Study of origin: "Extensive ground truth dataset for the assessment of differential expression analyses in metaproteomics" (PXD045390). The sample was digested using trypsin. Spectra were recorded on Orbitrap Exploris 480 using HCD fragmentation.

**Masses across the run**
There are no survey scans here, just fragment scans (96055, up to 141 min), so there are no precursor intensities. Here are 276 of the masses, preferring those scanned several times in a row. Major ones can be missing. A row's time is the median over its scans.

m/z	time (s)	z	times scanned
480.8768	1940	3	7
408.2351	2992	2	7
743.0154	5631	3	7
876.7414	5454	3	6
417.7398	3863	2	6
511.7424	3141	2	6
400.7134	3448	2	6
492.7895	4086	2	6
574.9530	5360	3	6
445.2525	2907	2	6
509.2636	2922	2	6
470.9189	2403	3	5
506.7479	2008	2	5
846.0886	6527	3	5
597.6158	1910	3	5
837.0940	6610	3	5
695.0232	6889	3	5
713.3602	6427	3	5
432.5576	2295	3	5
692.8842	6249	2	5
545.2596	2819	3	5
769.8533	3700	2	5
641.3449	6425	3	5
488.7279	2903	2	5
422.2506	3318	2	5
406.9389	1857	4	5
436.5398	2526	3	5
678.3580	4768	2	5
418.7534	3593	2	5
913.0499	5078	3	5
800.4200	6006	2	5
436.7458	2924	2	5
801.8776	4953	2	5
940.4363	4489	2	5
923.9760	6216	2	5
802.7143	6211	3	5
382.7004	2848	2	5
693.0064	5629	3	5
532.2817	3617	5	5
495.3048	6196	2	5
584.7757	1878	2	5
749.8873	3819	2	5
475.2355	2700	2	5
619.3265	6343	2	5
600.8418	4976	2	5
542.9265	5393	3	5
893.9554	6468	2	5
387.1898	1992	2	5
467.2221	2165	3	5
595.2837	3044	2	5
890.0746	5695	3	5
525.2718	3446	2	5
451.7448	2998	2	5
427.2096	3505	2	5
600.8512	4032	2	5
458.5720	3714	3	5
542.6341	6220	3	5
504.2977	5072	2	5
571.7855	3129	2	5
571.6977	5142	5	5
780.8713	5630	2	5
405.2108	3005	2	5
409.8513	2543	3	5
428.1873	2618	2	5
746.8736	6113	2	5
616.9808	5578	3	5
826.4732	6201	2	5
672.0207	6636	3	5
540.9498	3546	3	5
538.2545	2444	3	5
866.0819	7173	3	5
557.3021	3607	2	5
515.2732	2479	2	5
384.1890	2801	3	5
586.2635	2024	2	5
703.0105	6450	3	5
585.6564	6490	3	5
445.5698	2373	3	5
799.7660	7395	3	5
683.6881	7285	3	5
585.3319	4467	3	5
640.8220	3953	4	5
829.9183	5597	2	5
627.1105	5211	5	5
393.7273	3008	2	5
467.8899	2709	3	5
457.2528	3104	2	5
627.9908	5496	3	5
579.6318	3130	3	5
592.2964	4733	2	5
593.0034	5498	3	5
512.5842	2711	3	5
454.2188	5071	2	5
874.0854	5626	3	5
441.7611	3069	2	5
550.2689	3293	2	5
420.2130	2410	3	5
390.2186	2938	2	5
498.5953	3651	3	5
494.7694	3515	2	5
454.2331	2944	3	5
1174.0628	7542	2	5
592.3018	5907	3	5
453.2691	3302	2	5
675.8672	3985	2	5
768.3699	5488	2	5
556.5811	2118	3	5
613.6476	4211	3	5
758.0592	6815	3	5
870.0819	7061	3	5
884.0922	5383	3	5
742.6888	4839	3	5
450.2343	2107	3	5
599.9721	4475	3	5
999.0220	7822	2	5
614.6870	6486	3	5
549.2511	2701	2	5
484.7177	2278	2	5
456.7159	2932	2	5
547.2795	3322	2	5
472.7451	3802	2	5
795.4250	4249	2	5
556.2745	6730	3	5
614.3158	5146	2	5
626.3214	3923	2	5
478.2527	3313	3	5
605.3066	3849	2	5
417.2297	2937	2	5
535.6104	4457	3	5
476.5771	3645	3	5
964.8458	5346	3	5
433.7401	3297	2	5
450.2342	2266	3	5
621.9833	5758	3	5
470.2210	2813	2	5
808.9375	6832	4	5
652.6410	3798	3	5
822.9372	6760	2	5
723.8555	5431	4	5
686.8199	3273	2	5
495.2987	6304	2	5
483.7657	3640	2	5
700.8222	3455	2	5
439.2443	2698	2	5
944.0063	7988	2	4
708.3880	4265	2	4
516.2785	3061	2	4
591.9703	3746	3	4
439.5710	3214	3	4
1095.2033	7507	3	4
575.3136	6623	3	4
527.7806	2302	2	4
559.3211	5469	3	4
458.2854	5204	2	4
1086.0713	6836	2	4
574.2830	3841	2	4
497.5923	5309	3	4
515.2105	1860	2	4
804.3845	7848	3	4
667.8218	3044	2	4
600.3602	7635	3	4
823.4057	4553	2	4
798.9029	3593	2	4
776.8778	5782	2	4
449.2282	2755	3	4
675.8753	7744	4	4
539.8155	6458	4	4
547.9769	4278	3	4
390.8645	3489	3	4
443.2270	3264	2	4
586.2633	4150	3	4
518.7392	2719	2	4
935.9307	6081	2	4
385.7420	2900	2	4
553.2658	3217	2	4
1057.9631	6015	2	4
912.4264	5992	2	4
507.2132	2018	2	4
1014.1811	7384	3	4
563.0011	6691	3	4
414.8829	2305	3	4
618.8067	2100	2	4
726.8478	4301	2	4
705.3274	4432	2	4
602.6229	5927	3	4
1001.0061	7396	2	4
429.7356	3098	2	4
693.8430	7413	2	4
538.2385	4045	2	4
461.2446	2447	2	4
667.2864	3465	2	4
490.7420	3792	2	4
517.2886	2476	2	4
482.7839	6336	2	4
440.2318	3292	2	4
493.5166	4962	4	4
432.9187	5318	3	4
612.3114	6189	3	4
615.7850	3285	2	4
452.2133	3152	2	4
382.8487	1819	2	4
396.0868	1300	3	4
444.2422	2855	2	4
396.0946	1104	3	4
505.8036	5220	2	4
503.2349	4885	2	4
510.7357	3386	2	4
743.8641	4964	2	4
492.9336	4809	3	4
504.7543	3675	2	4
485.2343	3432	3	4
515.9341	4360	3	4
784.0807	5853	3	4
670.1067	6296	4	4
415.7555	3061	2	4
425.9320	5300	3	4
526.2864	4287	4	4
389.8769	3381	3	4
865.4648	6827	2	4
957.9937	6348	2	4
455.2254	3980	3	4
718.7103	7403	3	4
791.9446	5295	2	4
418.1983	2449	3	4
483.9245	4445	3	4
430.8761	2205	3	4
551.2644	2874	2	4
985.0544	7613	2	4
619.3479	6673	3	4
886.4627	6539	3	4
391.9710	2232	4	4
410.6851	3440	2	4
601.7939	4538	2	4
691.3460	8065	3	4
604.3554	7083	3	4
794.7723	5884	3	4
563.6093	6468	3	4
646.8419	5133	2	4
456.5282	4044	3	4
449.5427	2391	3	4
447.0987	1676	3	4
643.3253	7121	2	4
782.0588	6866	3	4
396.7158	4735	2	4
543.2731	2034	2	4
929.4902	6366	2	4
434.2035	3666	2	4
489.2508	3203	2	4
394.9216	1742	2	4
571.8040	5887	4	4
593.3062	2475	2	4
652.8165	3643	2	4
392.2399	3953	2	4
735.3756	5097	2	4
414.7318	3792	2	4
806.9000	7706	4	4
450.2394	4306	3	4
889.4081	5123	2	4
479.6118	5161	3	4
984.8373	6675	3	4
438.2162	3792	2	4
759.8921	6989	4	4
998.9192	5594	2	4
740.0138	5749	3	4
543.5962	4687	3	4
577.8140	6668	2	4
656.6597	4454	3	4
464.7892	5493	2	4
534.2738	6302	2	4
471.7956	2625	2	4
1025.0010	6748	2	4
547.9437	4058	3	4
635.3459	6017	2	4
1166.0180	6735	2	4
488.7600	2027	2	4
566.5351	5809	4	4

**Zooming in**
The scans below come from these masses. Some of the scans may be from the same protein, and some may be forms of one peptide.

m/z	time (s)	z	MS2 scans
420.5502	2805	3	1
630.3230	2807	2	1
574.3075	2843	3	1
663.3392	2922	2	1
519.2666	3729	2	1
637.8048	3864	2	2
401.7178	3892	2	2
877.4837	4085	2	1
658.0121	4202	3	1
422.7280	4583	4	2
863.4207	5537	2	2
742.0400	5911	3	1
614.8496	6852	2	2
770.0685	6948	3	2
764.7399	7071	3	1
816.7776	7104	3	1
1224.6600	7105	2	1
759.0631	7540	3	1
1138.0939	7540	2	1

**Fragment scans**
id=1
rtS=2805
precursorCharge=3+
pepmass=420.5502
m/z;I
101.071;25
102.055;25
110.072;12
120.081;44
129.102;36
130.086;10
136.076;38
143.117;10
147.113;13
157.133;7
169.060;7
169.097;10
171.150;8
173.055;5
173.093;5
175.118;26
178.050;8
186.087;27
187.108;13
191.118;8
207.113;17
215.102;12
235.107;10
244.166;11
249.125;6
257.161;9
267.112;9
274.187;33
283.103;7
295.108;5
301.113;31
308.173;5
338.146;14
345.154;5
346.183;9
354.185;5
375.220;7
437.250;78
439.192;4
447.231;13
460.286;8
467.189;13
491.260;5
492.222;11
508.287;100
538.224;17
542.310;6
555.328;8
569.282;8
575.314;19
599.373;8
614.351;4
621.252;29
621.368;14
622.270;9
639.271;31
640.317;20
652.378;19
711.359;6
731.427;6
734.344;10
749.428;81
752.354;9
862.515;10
Best hit: AEHEATLAYVR 99%
From: 2',3'-cyclic-nucleotide 2'-phosphodiesterase (cpdB, Q1MHV6, Rhizobium johnstonii)
Assignments: 102.055 imm E | 110.072 imm H | 136.076 imm Y | 173.093 a2 | 175.118 y1 | 207.113 internal-AY-CO | 235.107 internal-AY | 257.161 y2-NH3 | 274.187 y2 | 308.173 y8³⁺ | 338.146 b3 | 437.250 y3 | 439.192 a4 | 467.189 b4 | 491.260 y4-NH3 | 508.287 y4 | 538.224 b5 | 621.368 y5 | 639.271 b6 | 734.344 b7-H2O | 752.354 b7
Further peaks fit a co-eluting peptide: VDGQLPPHVTAK/3 at m/z 421.23, with 147.113 y1 | 215.102 b2 | 555.328 y5 | 652.378 y6 | 749.428 y7 | 862.515 y8

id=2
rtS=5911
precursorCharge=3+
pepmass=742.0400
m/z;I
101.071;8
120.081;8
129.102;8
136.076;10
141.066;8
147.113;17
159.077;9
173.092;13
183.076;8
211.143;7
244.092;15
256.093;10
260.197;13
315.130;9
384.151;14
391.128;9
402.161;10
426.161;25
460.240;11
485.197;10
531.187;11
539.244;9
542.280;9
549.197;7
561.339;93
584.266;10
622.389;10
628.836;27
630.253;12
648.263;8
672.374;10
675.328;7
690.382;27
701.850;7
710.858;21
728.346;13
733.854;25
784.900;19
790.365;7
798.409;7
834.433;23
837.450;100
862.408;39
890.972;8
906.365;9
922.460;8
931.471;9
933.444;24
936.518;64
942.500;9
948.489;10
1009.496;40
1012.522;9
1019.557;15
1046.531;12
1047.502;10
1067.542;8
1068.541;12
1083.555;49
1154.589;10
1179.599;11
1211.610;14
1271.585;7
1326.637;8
Best hit: EAGADIVIALSHSGIDGSAPSEK 99%
From: 2',3'-cyclic-nucleotide 2'-phosphodiesterase (cpdB, Q1MHV6, Rhizobium johnstonii)
Assignments: 129.102 y1-H2O | 147.113 y1 | 173.092 a2 | 183.076 b2-H2O | 244.092 internal-GAD | 315.130 internal-AGAD | 426.161 b5-H2O | 460.240 y4 | 539.244 b6-H2O | 584.266 y12-NH3²⁺ | 675.328 y7 | 728.346 y15²⁺ | 784.900 y16²⁺ | 790.365 y8 | 834.433 y17²⁺ | 890.972 y18²⁺ | 922.460 b20-H2O²⁺ | 931.471 b20²⁺ | 948.489 y19²⁺ | 1012.522 y21²⁺ | 1047.502 y11 | 1271.585 y13
Further peaks fit a co-eluting peptide: GTDGAM(ox)VFEPGFLK/2 at m/z 742.86, with 159.077 b2 | 260.197 y2 | 402.161 b5 | 549.197 b6 | 561.339 y5 | 648.263 b7 | 690.382 y6 | 837.450 y7 | 936.518 y8 | 1083.555 y9 | 1154.589 y10 | 1211.610 y11 | 1326.637 y12

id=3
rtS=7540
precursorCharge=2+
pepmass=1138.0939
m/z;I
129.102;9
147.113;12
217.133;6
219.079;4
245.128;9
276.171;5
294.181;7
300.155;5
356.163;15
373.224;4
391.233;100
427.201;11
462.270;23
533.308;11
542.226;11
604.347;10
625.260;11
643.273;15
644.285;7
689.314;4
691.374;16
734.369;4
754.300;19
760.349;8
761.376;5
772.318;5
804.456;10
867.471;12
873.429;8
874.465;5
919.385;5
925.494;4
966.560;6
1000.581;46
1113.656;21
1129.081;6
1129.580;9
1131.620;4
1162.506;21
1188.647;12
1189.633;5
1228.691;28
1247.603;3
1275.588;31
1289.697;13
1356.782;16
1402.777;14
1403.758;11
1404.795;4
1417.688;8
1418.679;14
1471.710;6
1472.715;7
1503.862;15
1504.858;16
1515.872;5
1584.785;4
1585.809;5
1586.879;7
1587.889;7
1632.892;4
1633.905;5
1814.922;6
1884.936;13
Best hit: (pyro)-QMLADTEFKDLPVLSAAAPFK 99%
From: 2',3'-cyclic-nucleotide 2'-phosphodiesterase (cpdB, Q1MHV6, Rhizobium johnstonii)
Assignments: 129.102 y1-H2O | 147.113 y1 | 217.133 internal-PF-CO | 245.128 internal-PF | 276.171 y2-H2O | 294.181 y2 | 300.155 internal-LAD | 356.163 b3 | 373.224 y3-H2O | 391.233 y3 | 427.201 b4 | 462.270 y4 | 533.308 y5 | 542.226 b5 | 604.347 y6 | 625.260 b6-H2O | 643.273 b6 | 691.374 y7 | 754.300 b7-H2O | 772.318 b7 | 804.456 y8 | 867.471 y16²⁺ | 919.385 b8 | 1000.581 y10 | 1113.656 y11 | 1129.081 precursor-H2O²⁺ | 1129.580 precursor-NH3²⁺ | 1162.506 b10 | 1228.691 y12 | 1247.603 a11 | 1275.588 b11 | 1356.782 y13 | 1471.710 b13 | 1472.715 b13 iso1 | 1503.862 y14 | 1504.858 y14 iso1 | 1584.785 b14 | 1632.892 y15 | 1633.905 y15 iso1 | 1884.936 b18

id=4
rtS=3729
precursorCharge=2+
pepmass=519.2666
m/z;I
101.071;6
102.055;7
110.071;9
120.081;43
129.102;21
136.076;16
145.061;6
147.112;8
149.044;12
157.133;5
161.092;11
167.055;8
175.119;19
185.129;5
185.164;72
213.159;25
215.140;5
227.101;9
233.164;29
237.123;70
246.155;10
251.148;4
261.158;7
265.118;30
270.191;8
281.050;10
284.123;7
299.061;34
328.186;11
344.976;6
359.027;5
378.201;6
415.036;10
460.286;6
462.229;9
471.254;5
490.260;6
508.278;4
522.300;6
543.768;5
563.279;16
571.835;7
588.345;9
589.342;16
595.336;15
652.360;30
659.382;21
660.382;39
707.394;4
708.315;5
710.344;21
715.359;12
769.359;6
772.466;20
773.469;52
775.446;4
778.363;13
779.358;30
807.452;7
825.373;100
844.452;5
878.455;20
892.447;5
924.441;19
Best hit: IVDFTSEAR 99%
From: 2',3'-cyclic-nucleotide 2'-phosphodiesterase (cpdB, Q1MHV6, Rhizobium johnstonii)
Assignments: 102.055 imm E | 120.081 imm F | 175.119 y1 | 185.164 a2 | 213.159 b2 | 246.155 y2 | 328.186 b3 | 462.229 y4 | 563.279 y5 | 710.344 y6 | 825.373 y7 | 924.441 y8

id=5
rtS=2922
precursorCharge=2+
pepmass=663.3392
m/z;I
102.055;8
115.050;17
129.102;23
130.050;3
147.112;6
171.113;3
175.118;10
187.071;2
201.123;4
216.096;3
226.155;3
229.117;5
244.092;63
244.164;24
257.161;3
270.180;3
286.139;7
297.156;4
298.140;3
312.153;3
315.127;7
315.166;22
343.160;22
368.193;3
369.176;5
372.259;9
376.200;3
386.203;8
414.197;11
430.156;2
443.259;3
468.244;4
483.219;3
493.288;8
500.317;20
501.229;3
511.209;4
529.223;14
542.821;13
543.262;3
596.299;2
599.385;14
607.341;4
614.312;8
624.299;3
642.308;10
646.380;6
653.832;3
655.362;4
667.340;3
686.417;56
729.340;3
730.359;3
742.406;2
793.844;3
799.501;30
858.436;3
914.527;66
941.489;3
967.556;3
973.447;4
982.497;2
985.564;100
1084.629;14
Best hit: (pyro)-QIKDGAGNESPVK 85% or something else 15%
From: 2',3'-cyclic-nucleotide 2'-phosphodiesterase (cpdB, Q1MHV6, Rhizobium johnstonii)
Assignments: 102.055 imm E | 129.102 y1-H2O | 147.112 y1 | 468.244 b4 | 483.219 b10-H2O²⁺ | 596.299 b6 | 730.359 y7 | 858.436 y9 | 973.447 y10

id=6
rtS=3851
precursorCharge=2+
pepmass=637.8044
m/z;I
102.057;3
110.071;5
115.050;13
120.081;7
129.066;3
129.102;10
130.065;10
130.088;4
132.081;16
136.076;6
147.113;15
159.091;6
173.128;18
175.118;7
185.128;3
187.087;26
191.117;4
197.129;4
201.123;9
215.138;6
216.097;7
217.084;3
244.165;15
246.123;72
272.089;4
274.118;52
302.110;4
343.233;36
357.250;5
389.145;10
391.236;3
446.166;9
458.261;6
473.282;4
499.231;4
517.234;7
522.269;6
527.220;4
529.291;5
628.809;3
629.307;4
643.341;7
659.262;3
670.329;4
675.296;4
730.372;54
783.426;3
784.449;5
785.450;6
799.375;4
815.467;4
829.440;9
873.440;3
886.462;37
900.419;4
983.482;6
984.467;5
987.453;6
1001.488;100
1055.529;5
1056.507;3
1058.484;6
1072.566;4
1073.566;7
Best hit: SWDGVSNADPVK 99%
From: 2',3'-cyclic-nucleotide 2'-phosphodiesterase (cpdB, Q1MHV6, Rhizobium johnstonii)
Assignments: 129.102 y1-H2O | 130.088 y1-NH3 | 147.113 y1 | 159.091 imm W | 197.129 internal-PV | 246.123 a2 | 274.118 b2 | 343.233 y3 | 389.145 b3 | 446.166 b4 | 458.261 y4 | 527.220 b5-H2O | 643.341 y6 | 730.372 y7 | 829.440 y8 | 886.462 y9 | 983.482 y10-H2O | 984.467 y10-NH3 | 1001.488 y10

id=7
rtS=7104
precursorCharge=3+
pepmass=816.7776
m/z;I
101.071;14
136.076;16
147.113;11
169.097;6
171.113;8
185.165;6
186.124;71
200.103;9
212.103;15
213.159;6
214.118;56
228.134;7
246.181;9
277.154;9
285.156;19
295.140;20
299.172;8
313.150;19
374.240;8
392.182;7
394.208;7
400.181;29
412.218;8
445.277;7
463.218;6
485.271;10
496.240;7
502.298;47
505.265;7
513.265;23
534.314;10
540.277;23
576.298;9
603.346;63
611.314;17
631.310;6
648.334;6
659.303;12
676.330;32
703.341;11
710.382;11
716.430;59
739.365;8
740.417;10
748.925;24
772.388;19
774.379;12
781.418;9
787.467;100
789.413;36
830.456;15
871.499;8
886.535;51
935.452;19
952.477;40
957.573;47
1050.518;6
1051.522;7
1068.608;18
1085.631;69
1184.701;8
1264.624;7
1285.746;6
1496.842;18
Best hit: NVADLYLYPNTVQAVAITGAQVK 99%
From: 2',3'-cyclic-nucleotide 2'-phosphodiesterase (cpdB, Q1MHV6, Rhizobium johnstonii)
Assignments: 101.071 imm Q | 136.076 imm Y | 147.113 y1 | 171.113 internal-VA | 186.124 a2 | 200.103 internal-QA | 212.103 internal-PN | 214.118 b2 | 228.134 internal-VQ | 246.181 y2 | 277.154 internal-LY | 285.156 b3 | 295.140 internal-PNT-H2O | 299.172 internal-VQA | 313.150 internal-PNT | 374.240 y3 | 392.182 internal-DLY | 400.181 b4 | 412.218 internal-PNTV | 445.277 y4 | 463.218 internal-ADLY | 485.271 y5-NH3 | 496.240 b5-NH3 | 502.298 y5 | 505.265 internal-DLYL | 513.265 b5 | 534.314 y11-H2O²⁺ | 540.277 internal-PNTVQ | 603.346 y6 | 611.314 internal-PNTVQA | 648.334 a6 | 659.303 b6-NH3 | 676.330 b6 | 716.430 y7 | 740.417 y15-NH3²⁺ | 748.925 y15²⁺ | 772.388 b7-NH3 | 787.467 y8 | 789.413 b7 | 830.456 y16²⁺ | 886.535 y9 | 935.452 b8-NH3 | 952.477 b8 | 957.573 y10 | 1068.608 y11-NH3 | 1085.631 y11 | 1184.701 y12 | 1264.624 b11 | 1285.746 y13 | 1496.842 y15

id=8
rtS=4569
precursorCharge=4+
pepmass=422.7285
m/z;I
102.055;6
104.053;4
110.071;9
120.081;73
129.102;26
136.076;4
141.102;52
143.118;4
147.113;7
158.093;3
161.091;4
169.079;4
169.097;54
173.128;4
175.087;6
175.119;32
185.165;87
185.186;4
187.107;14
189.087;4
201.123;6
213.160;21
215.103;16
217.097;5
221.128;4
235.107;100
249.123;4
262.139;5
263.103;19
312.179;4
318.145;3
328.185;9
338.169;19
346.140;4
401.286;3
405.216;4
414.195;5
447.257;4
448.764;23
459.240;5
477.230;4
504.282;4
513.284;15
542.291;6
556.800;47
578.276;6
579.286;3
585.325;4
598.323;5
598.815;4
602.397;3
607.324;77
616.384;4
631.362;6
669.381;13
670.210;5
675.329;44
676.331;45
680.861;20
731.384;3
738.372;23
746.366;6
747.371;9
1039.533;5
Against scan 4, this peptide measures about 650.37 Da heavier. Shared peaks include scan 4's b2, b3 and y1.
Best hit: IVDFTSEARPIFHR 99%
From: 2',3'-cyclic-nucleotide 2'-phosphodiesterase (cpdB, Q1MHV6, Rhizobium johnstonii)
Assignments: 102.055 imm E | 110.071 imm H | 120.081 imm F | 158.093 y1-NH3 | 161.091 internal-TS-CO | 175.119 y1 | 185.165 a2 | 187.107 internal-VD-CO | 189.087 internal-TS | 213.160 b2 | 215.103 internal-VD | 221.128 internal-FT-CO | 235.107 internal-DF-CO | 249.123 internal-FT | 263.103 internal-DF | 312.179 y2 | 328.185 b3 | 405.216 y10³⁺ | 448.764 y7²⁺ | 459.240 y3 | 504.282 y8-H2O²⁺ | 513.284 y8²⁺ | 556.800 y9²⁺ | 598.323 y10-H2O²⁺ | 598.815 y10-NH3²⁺ | 607.324 y10²⁺ | 669.381 y5 | 680.861 y11²⁺ | 738.372 y12²⁺

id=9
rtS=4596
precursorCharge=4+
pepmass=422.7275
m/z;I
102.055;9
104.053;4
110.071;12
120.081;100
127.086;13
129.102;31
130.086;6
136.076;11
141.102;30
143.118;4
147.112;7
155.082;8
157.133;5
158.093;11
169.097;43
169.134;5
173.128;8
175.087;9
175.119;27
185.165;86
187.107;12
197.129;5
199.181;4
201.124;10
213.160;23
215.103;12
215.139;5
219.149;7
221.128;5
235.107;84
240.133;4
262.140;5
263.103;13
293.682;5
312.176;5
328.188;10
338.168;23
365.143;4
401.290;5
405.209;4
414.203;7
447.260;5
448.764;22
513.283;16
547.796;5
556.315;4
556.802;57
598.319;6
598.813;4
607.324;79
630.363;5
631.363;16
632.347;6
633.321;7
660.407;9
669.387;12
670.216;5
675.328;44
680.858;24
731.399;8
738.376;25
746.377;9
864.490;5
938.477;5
Same precursor as scan 8 and at about the same time. Shared peaks include that scan's y2, y5, y7²⁺, y8²⁺, y9²⁺, y10²⁺, y11²⁺ and y12²⁺.
Best hit: IVDFTSEARPIFHR 99%
From: 2',3'-cyclic-nucleotide 2'-phosphodiesterase (cpdB, Q1MHV6, Rhizobium johnstonii)
Assignments: 102.055 imm E | 110.071 imm H | 120.081 imm F | 158.093 y1-NH3 | 175.119 y1 | 185.165 a2 | 187.107 internal-VD-CO | 213.160 b2 | 215.103 internal-VD | 235.107 internal-DF-CO | 263.103 internal-DF | 312.176 y2 | 328.188 b3 | 448.764 y7²⁺ | 513.283 y8²⁺ | 547.796 y9-H2O²⁺ | 556.802 y9²⁺ | 598.319 y10-H2O²⁺ | 598.813 y10-NH3²⁺ | 607.324 y10²⁺ | 669.387 y5 | 680.858 y11²⁺ | 738.376 y12²⁺

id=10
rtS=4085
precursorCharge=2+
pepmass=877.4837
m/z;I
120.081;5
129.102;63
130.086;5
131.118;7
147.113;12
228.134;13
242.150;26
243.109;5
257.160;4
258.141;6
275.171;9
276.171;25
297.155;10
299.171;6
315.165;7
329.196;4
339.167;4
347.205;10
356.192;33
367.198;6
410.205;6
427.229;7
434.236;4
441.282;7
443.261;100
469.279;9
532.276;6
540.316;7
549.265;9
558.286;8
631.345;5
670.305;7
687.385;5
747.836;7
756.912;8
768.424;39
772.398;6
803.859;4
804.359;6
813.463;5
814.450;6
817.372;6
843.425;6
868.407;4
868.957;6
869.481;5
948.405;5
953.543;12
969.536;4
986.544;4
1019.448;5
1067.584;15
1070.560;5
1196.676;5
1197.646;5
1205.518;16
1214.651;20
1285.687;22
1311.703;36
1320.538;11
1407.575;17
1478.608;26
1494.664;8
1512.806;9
Best hit: IQNLAFNGKPIDPAQK 99%
From: 2',3'-cyclic-nucleotide 2'-phosphodiesterase (cpdB, Q1MHV6, Rhizobium johnstonii)
Assignments: 120.081 imm F | 129.102 y1-H2O | 130.086 y1-NH3 | 147.113 y1 | 228.134 internal-NL | 242.150 b2 | 243.109 internal-QN | 257.160 y2-H2O | 258.141 y2-NH3 | 275.171 y2 | 297.155 internal-PAQ | 299.171 internal-NLA | 339.167 b3-NH3 | 356.192 b3 | 427.229 internal-QNLA | 441.282 a4 | 443.261 y4 | 469.279 b4 | 540.316 b5 | 558.286 y5 | 687.385 b6 | 756.912 y14²⁺ | 768.424 y7 | 953.543 y9 | 986.544 b9 | 1067.584 y10 | 1196.676 b11 | 1214.651 y11 | 1285.687 y12 | 1311.703 b12 | 1512.806 y14

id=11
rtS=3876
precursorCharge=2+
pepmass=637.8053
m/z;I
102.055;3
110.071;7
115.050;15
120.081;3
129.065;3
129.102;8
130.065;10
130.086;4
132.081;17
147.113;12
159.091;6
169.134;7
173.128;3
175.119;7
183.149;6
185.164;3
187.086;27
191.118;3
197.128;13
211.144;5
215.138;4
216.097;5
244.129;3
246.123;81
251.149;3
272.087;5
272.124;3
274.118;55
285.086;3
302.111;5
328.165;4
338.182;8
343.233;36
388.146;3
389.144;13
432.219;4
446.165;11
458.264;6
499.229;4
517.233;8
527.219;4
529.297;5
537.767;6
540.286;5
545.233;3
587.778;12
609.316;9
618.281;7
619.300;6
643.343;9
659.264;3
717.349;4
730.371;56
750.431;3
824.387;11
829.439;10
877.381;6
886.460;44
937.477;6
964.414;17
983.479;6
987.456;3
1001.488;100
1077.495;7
The same precursor as scan 6 and at about the same time. Shared peaks include that scan's y1, y3, y4, y6, y7, y8, y9 and y10.
Best hit: SWDGVSNADPVK 99%
From: 2',3'-cyclic-nucleotide 2'-phosphodiesterase (cpdB, Q1MHV6, Rhizobium johnstonii)
Assignments: 129.102 y1-H2O | 130.086 y1-NH3 | 147.113 y1 | 159.091 imm W | 169.134 internal-PV-CO | 197.128 internal-PV | 244.129 internal-GVS | 246.123 a2 | 272.124 internal-DGV | 274.118 b2 | 302.111 internal-WD | 343.233 y3 | 388.146 internal-SNAD | 389.144 b3 | 446.165 b4 | 458.264 y4 | 527.219 b5-H2O | 529.297 y5 | 545.233 b5 | 643.343 y6 | 730.371 y7 | 829.439 y8 | 886.460 y9 | 983.479 y10-H2O | 1001.488 y10

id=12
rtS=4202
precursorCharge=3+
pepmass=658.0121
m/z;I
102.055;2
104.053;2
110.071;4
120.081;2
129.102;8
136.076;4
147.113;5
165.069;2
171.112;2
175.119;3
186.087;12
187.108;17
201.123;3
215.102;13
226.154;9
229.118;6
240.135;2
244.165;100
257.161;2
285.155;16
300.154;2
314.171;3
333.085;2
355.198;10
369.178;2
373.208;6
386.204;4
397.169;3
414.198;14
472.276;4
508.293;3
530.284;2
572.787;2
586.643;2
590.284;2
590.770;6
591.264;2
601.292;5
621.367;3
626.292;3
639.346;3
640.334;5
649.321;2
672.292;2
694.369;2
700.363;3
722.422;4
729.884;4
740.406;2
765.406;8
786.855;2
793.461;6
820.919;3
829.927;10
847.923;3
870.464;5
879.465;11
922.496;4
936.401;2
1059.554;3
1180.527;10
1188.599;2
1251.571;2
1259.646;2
Against scan 1, the neutral mass is about 712.39 Da heavier. The peaks in common include scan 1's y1, y4 and y5.
Best hit: DVVEAAKAEHEATLAYVR 99%
From: 2',3'-cyclic-nucleotide 2'-phosphodiesterase (cpdB, Q1MHV6, Rhizobium johnstonii)
Assignments: 102.055 imm E | 110.071 imm H | 136.076 imm Y | 175.119 y1 | 187.108 a2 | 215.102 b2 | 257.161 y2-NH3 | 300.154 internal-VEA | 314.171 b3 | 508.293 y4 | 530.284 y9²⁺ | 586.643 y16³⁺ | 590.284 b11²⁺ | 621.367 y5 | 694.369 y12²⁺ | 722.422 y6 | 729.884 y13²⁺ | 765.406 y14²⁺ | 793.461 y7 | 820.919 y15-H2O²⁺ | 829.927 y15²⁺ | 870.464 y16-H2O²⁺ | 879.465 y16²⁺ | 922.496 y8 | 1059.554 y9 | 1188.599 y10 | 1259.646 y11
Further peaks fit a co-eluting peptide: IGTEGTYAPFTYHDESGK/3 at m/z 658.30, with 147.113 y1 | 171.112 b2 | 672.292 y6 | 936.401 y8 | 1180.527 y10 | 1251.571 y11

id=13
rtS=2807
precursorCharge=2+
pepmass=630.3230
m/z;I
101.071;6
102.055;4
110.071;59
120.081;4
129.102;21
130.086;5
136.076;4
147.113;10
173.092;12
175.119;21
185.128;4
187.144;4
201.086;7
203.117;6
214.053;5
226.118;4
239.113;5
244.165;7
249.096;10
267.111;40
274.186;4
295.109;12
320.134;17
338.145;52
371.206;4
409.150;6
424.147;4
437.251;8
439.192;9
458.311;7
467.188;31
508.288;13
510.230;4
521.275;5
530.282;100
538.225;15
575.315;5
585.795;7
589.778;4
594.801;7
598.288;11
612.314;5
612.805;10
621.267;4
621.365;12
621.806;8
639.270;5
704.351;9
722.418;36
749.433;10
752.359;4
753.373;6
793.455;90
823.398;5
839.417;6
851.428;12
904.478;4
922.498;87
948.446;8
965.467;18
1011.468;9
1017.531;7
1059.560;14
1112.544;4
The same neutral mass as scan 1, at another charge and at about the same time. The peaks in common include that scan's b5, b6, b7, y1, y2, y3, y4 and y5.
Best hit: AEHEATLAYVR 99%
From: 2',3'-cyclic-nucleotide 2'-phosphodiesterase (cpdB, Q1MHV6, Rhizobium johnstonii)
Assignments: 102.055 imm E | 110.071 imm H | 136.076 imm Y | 173.092 a2 | 175.119 y1 | 185.128 internal-LA | 201.086 b2 | 239.113 internal-EH-CO | 249.096 internal-EH-H2O | 267.111 internal-EH | 274.186 y2 | 338.145 b3 | 437.251 y3 | 439.192 a4 | 467.188 b4 | 508.288 y4 | 510.230 a5 | 521.275 y9-H2O²⁺ | 530.282 y9²⁺ | 538.225 b5 | 585.795 y10-H2O²⁺ | 594.801 y10²⁺ | 621.267 b6-H2O | 621.365 y5 | 621.806 precursor-NH3²⁺ | 639.270 b6 | 722.418 y6 | 752.359 b7 | 793.455 y7 | 823.398 b8 | 904.478 y8-H2O | 922.498 y8 | 1059.560 y9
Further peaks fit a co-eluting peptide: M(ox)FNFEDANKK/2 at m/z 630.29, with 147.113 y1 | 295.109 b2 | 409.150 b3 | 575.315 y5 | 851.428 y7 | 965.467 y8

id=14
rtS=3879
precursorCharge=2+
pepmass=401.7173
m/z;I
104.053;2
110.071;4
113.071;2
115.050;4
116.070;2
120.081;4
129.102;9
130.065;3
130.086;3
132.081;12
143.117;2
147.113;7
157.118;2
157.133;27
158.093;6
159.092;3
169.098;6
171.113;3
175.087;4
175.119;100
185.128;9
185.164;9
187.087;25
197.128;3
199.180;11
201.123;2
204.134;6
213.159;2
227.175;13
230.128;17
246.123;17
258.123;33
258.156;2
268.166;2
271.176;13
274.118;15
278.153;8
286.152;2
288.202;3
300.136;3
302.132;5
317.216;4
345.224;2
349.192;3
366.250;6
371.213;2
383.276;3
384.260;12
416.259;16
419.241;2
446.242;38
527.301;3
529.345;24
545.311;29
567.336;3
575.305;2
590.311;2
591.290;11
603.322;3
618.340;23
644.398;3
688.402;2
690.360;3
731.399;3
Best hit: AWVPAMK 99%
From: 2',3'-cyclic-nucleotide 2'-phosphodiesterase (cpdB, Q1MHV6, Rhizobium johnstonii)
Assignments: 104.053 imm M | 129.102 y1-H2O | 130.086 y1-NH3 | 147.113 y1 | 159.092 imm W | 230.128 a2 | 258.123 b2 | 268.166 internal-VPA | 278.153 y2 | 300.136 internal-PAM | 349.192 y3 | 446.242 y4 | 545.311 y5

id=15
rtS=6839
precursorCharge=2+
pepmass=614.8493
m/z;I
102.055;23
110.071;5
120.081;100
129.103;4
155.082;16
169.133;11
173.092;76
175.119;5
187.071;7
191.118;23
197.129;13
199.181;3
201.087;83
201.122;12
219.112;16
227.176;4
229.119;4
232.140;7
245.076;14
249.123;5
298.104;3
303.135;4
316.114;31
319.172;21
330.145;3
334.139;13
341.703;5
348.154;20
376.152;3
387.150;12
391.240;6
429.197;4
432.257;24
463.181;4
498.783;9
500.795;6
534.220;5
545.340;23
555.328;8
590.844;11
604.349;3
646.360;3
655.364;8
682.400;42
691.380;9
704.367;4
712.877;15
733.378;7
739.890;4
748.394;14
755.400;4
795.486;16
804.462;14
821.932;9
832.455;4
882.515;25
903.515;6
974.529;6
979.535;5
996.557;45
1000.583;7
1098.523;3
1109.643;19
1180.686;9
Against scan 3, this peptide measures about 1046.49 Da lighter. Shared peaks include that scan's y6, y7, y8 and y10.
Best hit: DLPVLSAAAPFK 99%
From: 2',3'-cyclic-nucleotide 2'-phosphodiesterase (cpdB, Q1MHV6, Rhizobium johnstonii)
Assignments: 120.081 imm F | 129.103 y1-H2O | 201.122 a2 | 229.119 b2 | 500.795 y10²⁺ | 604.349 y6 | 691.380 y7 | 804.462 y8 | 1000.583 y10
Further peaks fit a co-eluting peptide: AEFADEALNSLHLLSGR/3 at m/z 614.98, with 175.119 y1 | 201.087 b2 | 232.140 y2 | 319.172 y3 | 348.154 b3 | 432.257 y4 | 534.220 b5 | 545.340 y5 | 682.400 y6 | 795.486 y7 | 882.515 y8 | 996.557 y9 | 1109.643 y10 | 1180.686 y11

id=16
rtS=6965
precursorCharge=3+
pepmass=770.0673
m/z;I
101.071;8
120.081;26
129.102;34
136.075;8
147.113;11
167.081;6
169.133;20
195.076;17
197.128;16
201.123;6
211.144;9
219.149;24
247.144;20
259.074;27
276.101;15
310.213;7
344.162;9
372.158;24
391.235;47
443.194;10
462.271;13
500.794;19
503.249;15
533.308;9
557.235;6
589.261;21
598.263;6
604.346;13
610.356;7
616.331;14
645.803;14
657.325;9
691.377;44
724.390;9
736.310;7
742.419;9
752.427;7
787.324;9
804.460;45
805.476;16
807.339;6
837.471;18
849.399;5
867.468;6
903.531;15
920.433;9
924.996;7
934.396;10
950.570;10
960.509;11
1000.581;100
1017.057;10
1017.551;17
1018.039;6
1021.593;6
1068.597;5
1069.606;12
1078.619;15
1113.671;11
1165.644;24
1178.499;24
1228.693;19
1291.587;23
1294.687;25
Relative to scan 3, this peptide measures about 33.01 Da heavier. Shared peaks include scan 3's y5, y6, y7, y8, y10, y11, y12 and y16²⁺.
Best hit: QM(ox)LADTEFKDLPVLSAAAPFK 99%
From: 2',3'-cyclic-nucleotide 2'-phosphodiesterase (cpdB, Q1MHV6, Rhizobium johnstonii)
Assignments: 101.071 a1 | 120.081 imm F | 129.102 y1-H2O | 147.113 y1 | 169.133 internal-PV-CO | 197.128 internal-PV | 201.123 internal-LS | 211.144 internal-LP | 259.074 b2-NH3 | 276.101 b2 | 310.213 internal-LPV | 372.158 b3-NH3 | 391.235 y3 | 443.194 b4-NH3 | 462.271 y4 | 500.794 y10²⁺ | 533.308 y5 | 557.235 b5-H2O | 589.261 b10-H2O²⁺ | 598.263 b10²⁺ | 604.346 y6 | 645.803 b11-H2O²⁺ | 691.377 y7 | 752.427 y14²⁺ | 787.324 b7-H2O | 804.460 y8 | 867.468 y16²⁺ | 903.531 y9 | 924.996 y17²⁺ | 934.396 b8-H2O | 960.509 y18²⁺ | 1000.581 y10 | 1017.057 y19²⁺ | 1017.551 y19²⁺ iso1 | 1113.671 y11 | 1178.499 b10-NH3 | 1228.693 y12 | 1291.587 b11-NH3
Further peaks fit a co-eluting peptide: VFESGAILTYLAEK/2 at m/z 770.92, with 247.144 b2 | 724.390 y6 | 837.471 y7 | 1021.593 y9 | 1078.619 y10 | 1165.644 y11 | 1294.687 y12

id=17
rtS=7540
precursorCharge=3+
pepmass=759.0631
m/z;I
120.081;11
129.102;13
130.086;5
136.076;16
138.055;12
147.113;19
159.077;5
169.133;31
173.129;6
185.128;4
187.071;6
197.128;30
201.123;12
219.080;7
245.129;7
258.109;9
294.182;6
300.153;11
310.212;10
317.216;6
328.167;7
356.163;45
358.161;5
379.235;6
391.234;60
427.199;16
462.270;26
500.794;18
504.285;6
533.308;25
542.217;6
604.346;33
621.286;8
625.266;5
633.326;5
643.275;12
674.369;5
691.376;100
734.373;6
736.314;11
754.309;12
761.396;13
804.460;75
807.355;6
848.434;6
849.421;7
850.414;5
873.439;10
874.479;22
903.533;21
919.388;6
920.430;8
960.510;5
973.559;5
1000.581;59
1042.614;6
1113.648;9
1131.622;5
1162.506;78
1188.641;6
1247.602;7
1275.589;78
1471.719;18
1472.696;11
Same neutral mass as scan 3, at another charge and at about the same time. Recurring here: scan 3's y2, y3, y4, y5, y6, y7, y8 and y10.
Best hit: (pyro)-QMLADTEFKDLPVLSAAAPFK 99%
From: 2',3'-cyclic-nucleotide 2'-phosphodiesterase (cpdB, Q1MHV6, Rhizobium johnstonii)
Assignments: 120.081 imm F | 129.102 y1-H2O | 130.086 y1-NH3 | 147.113 y1 | 159.077 internal-SA | 169.133 internal-PV-CO | 173.129 internal-LS-CO | 185.128 internal-LA | 187.071 internal-AD | 197.128 internal-PV | 201.123 internal-LS | 245.129 internal-ML | 294.182 y2 | 300.153 internal-LAD | 310.212 internal-LPV | 328.167 a3 | 356.163 b3 | 391.234 y3 | 427.199 b4 | 462.270 y4 | 500.794 y10²⁺ | 533.308 y5 | 604.346 y6 | 625.266 b6-H2O | 643.275 b6 | 691.376 y7 | 754.309 b7-H2O | 804.460 y8 | 903.533 y9 | 919.388 b8 | 960.510 y18²⁺ | 1000.581 y10 | 1162.506 b10 | 1247.602 a11 | 1275.589 b11 | 1471.719 b13

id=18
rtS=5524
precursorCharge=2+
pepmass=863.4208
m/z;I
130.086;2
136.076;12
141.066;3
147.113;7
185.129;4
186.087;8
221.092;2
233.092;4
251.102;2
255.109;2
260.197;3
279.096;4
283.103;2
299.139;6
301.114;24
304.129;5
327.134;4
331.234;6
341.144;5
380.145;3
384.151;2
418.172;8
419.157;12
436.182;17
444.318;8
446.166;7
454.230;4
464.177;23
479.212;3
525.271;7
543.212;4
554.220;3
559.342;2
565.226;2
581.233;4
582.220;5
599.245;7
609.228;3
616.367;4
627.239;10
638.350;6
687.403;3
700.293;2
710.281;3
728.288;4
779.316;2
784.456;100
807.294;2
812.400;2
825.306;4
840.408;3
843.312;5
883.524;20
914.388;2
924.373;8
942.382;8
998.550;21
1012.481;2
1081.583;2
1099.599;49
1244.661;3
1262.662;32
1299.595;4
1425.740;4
Best hit: GGADYYTDVPAGDIAIK 99%
From: 2',3'-cyclic-nucleotide 2'-phosphodiesterase (cpdB, Q1MHV6, Rhizobium johnstonii)
Assignments: 130.086 y1-NH3 | 136.076 imm Y | 147.113 y1 | 185.129 internal-IA | 186.087 b3 | 251.102 internal-DY-CO | 260.197 y2 | 279.096 internal-DY | 283.103 b4-H2O | 299.139 internal-YY-CO | 301.114 b4 | 327.134 internal-YY | 331.234 y3 | 341.144 internal-PAGD | 380.145 internal-YTD | 436.182 a5 | 444.318 y4 | 446.166 b5-H2O | 454.230 internal-PAGDI | 464.177 b5 | 479.212 internal-YTDV | 543.212 internal-DYYT | 559.342 y5 | 599.245 a6 | 609.228 b6-H2O | 616.367 y6 | 627.239 b6 | 687.403 y7 | 700.293 a7 | 710.281 b7-H2O | 728.288 b7 | 784.456 y8 | 825.306 b8-H2O | 843.312 b8 | 883.524 y9 | 914.388 a9 | 924.373 b9-H2O | 942.382 b9 | 998.550 y10 | 1081.583 y11-H2O | 1099.599 y11 | 1244.661 y12-H2O | 1262.662 y12

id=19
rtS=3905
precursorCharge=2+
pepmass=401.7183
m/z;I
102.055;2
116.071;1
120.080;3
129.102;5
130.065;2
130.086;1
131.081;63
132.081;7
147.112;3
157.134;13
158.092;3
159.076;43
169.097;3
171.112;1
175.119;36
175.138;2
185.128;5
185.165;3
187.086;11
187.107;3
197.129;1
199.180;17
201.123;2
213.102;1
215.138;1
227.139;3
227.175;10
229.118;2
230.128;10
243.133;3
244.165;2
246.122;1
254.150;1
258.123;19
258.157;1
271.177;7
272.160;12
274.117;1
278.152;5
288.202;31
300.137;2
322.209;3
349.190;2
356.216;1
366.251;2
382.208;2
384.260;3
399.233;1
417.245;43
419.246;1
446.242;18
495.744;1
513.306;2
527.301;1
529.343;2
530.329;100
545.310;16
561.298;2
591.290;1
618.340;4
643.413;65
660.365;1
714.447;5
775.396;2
Same precursor as scan 14 and at about the same time. Shared peaks include scan 14's b2, y1, y2, y3, y4 and y5.
Best hit: AWVPAMK 90%
From: 2',3'-cyclic-nucleotide 2'-phosphodiesterase (cpdB, Q1MHV6, Rhizobium johnstonii)
Assignments: 129.102 y1-H2O | 130.086 y1-NH3 | 147.112 y1 | 230.128 a2 | 258.123 b2 | 278.152 y2 | 349.190 y3 | 446.242 y4 | 545.310 y5

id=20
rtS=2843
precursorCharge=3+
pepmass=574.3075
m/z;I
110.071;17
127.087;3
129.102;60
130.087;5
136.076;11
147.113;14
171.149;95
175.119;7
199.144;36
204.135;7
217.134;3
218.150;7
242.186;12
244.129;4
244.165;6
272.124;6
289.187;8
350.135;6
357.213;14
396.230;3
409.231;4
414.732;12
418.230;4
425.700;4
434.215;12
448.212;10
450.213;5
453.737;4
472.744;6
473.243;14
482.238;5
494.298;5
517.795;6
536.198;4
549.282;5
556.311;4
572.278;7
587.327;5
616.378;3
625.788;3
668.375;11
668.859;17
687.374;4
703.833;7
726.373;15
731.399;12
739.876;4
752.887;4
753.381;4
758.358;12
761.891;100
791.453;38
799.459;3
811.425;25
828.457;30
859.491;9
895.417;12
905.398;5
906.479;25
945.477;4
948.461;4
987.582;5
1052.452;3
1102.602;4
Best hit: VVADYADKKDVVEAAK 99%
From: 2',3'-cyclic-nucleotide 2'-phosphodiesterase (cpdB, Q1MHV6, Rhizobium johnstonii)
Assignments: 129.102 y1-H2O | 130.087 y1-NH3 | 136.076 imm Y | 147.113 y1 | 171.149 a2 | 199.144 b2 | 218.150 y2 | 242.186 a3 | 244.129 internal-DK | 272.124 internal-EAA | 289.187 y3 | 350.135 internal-ADY | 418.230 y4 | 494.298 y9²⁺ | 587.327 y11²⁺ | 668.859 y12²⁺ | 726.373 y13²⁺ | 731.399 y7 | 752.887 y14-H2O²⁺ | 753.381 y14-NH3²⁺ | 761.891 y14²⁺ | 811.425 y15²⁺ | 859.491 y8 | 987.582 y9 | 1102.602 y10
Further peaks fit a co-eluting peptide: QRGTEWHPGSNVGLGK/3 at m/z 574.96, with 204.135 y2 | 572.278 b5 | 758.358 b6 | 828.457 y9 | 895.417 b7

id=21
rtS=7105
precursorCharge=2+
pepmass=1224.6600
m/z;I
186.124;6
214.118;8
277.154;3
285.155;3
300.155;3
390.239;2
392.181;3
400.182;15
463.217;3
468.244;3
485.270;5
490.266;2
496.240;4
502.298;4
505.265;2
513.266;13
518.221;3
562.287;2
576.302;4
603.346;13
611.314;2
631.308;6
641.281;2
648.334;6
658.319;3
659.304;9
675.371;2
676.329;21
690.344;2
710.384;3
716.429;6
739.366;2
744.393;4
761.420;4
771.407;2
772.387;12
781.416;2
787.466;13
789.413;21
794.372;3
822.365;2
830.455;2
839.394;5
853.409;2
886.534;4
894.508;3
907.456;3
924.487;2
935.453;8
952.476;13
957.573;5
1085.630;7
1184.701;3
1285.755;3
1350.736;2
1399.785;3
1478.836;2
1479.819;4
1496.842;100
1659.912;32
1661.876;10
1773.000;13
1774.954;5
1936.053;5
Same neutral mass as scan 7, in a different charge state and at about the same time. Recurring here: that scan's y8, y9, y10, y11, y12, y13, y15 and y16²⁺.
Best hit: NVADLYLYPNTVQAVAITGAQVK 99%
From: 2',3'-cyclic-nucleotide 2'-phosphodiesterase (cpdB, Q1MHV6, Rhizobium johnstonii)
Assignments: 186.124 a2 | 214.118 b2 | 277.154 internal-LY | 285.155 b3 | 300.155 internal-ADL | 390.239 internal-LYL | 392.181 internal-DLY | 400.182 b4 | 463.217 internal-ADLY | 485.270 y5-NH3 | 496.240 b5-NH3 | 502.298 y5 | 505.265 internal-DLYL | 513.266 b5 | 603.346 y6 | 611.314 internal-PNTVQA | 648.334 a6 | 658.319 b6-H2O | 659.304 b6-NH3 | 676.329 b6 | 716.429 y7 | 761.420 a7 | 771.407 b7-H2O | 772.387 b7-NH3 | 787.466 y8 | 789.413 b7 | 830.455 y16²⁺ | 886.534 y9 | 924.487 a8 | 935.453 b8-NH3 | 952.476 b8 | 957.573 y10 | 1085.630 y11 | 1184.701 y12 | 1285.755 y13 | 1399.785 y14 | 1478.836 y15-H2O | 1479.819 y15-NH3 | 1496.842 y15 | 1659.912 y16 | 1773.000 y17 | 1936.053 y18

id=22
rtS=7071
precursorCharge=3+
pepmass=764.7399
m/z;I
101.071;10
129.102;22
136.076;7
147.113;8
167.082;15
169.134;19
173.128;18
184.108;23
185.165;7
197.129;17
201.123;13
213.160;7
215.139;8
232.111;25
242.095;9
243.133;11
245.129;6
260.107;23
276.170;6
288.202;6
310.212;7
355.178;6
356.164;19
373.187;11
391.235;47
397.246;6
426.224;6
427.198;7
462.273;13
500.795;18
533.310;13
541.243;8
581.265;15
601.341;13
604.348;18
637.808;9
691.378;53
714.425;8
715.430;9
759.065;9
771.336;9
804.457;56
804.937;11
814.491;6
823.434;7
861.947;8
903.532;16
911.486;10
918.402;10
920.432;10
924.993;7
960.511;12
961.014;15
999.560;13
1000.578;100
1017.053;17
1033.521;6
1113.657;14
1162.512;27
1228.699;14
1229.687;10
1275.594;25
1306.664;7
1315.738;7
Compared with scan 16, this peptide measures about 15.98 Da lighter. The peaks in common include that scan's y9, y10, y10²⁺, y11, y12, y17²⁺, y18²⁺ and y19²⁺.
Best hit: QMLADTEFKDLPVLSAAAPFK 99%
From: 2',3'-cyclic-nucleotide 2'-phosphodiesterase (cpdB, Q1MHV6, Rhizobium johnstonii)
Assignments: 101.071 a1 | 129.102 y1-H2O | 147.113 y1 | 169.134 internal-PV-CO | 173.128 internal-LS-CO | 185.165 internal-VL-CO | 197.129 internal-PV | 201.123 internal-LS | 213.160 internal-VL | 232.111 a2 | 242.095 b2-H2O | 245.129 internal-PF | 260.107 b2 | 276.170 y2-H2O | 310.212 internal-LPV | 355.178 b3-H2O | 356.164 b3-NH3 | 373.187 b3 | 391.235 y3 | 397.246 internal-PVLS | 426.224 b4-H2O | 427.198 b4-NH3 | 462.273 y4 | 500.795 y10²⁺ | 533.310 y5 | 541.243 b5-H2O | 581.265 b10-H2O²⁺ | 604.348 y6 | 637.808 b11-H2O²⁺ | 691.378 y7 | 759.065 precursor-NH3³⁺ | 771.336 b7-H2O | 804.457 y8 | 903.532 y9 | 918.402 b8-H2O | 924.993 y17²⁺ | 960.511 y18²⁺ | 961.014 y18²⁺ iso1 | 1000.578 y10 | 1017.053 y19²⁺ | 1113.657 y11 | 1162.512 b10-NH3 | 1228.699 y12 | 1275.594 b11-NH3

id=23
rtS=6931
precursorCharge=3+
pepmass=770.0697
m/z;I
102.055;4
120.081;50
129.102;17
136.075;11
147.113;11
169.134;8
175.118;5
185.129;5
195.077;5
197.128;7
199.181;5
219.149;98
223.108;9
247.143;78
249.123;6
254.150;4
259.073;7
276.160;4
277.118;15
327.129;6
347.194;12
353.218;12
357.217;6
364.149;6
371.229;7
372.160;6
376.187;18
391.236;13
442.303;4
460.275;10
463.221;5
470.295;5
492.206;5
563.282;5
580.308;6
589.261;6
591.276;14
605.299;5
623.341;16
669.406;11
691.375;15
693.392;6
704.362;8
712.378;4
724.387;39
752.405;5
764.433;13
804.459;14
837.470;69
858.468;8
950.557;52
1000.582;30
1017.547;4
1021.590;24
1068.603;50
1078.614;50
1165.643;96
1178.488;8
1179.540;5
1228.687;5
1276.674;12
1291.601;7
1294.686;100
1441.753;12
Same precursor as scan 16. The peaks in common include scan 16's y1, y3, y7, y8, y10 and y12.
Best hit: QM(ox)LADTEFKDLPVLSAAAPFK 90%
From: 2',3'-cyclic-nucleotide 2'-phosphodiesterase (cpdB, Q1MHV6, Rhizobium johnstonii)
Assignments: 102.055 imm E | 120.081 imm F | 129.102 y1-H2O | 147.113 y1 | 259.073 b2-NH3 | 372.160 b3-NH3 | 391.236 y3 | 589.261 b10-H2O²⁺ | 691.375 y7 | 804.459 y8 | 858.468 y16-H2O²⁺ | 1000.582 y10 | 1228.687 y12
Further peaks fit a co-eluting peptide: VFESGAILTYLAEK/2 at m/z 770.92, with 247.143 b2 | 347.194 y3 | 376.187 b3 | 460.275 y4 | 463.221 b4 | 591.276 b6 | 623.341 y5 | 704.362 b7 | 724.387 y6 | 837.470 y7 | 950.557 y8 | 1021.590 y9 | 1078.614 y10 | 1165.643 y11 | 1294.686 y12 | 1441.753 y13

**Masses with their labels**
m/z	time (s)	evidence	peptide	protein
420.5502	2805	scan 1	AEHEATLAYVR	cpdB
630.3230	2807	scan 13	AEHEATLAYVR	cpdB
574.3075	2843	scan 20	VVADYADKKDVVEAAK	cpdB
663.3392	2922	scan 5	(pyro)-QIKDGAGNESPVK	cpdB
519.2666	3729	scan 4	IVDFTSEAR	cpdB
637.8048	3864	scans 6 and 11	SWDGVSNADPVK	cpdB
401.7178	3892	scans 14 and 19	AWVPAMK	cpdB
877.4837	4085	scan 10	IQNLAFNGKPIDPAQK	cpdB
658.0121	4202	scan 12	DVVEAAKAEHEATLAYVR	cpdB
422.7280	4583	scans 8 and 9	IVDFTSEARPIFHR	cpdB
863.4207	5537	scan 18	GGADYYTDVPAGDIAIK	cpdB
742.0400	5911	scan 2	EAGADIVIALSHSGIDGSAPSEK	cpdB
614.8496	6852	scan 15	DLPVLSAAAPFK	cpdB
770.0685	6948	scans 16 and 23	QM(ox)LADTEFKDLPVLSAAAPFK	cpdB
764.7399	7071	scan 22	QMLADTEFKDLPVLSAAAPFK	cpdB
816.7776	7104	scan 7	NVADLYLYPNTVQAVAITGAQVK	cpdB
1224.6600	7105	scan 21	NVADLYLYPNTVQAVAITGAQVK	cpdB
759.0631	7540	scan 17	(pyro)-QMLADTEFKDLPVLSAAAPFK	cpdB
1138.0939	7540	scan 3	(pyro)-QMLADTEFKDLPVLSAAAPFK	cpdB

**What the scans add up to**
- Scans 1, 2, 3, 4, 5, 6, 7, 8, 9, 10, 11, 12, 13, 14, 15, 16, 17, 18, 19, 20, 21, 22 and 23: 14 peptides of 2',3'-cyclic-nucleotide 2'-phosphodiesterase (cpdB, Q1MHV6, Rhizobium johnstonii). These scans cover residues 194-206, 240-269, 300-311, 345-358, 364-390, 426-446, 451-490 and 554-569 of its 670 residues.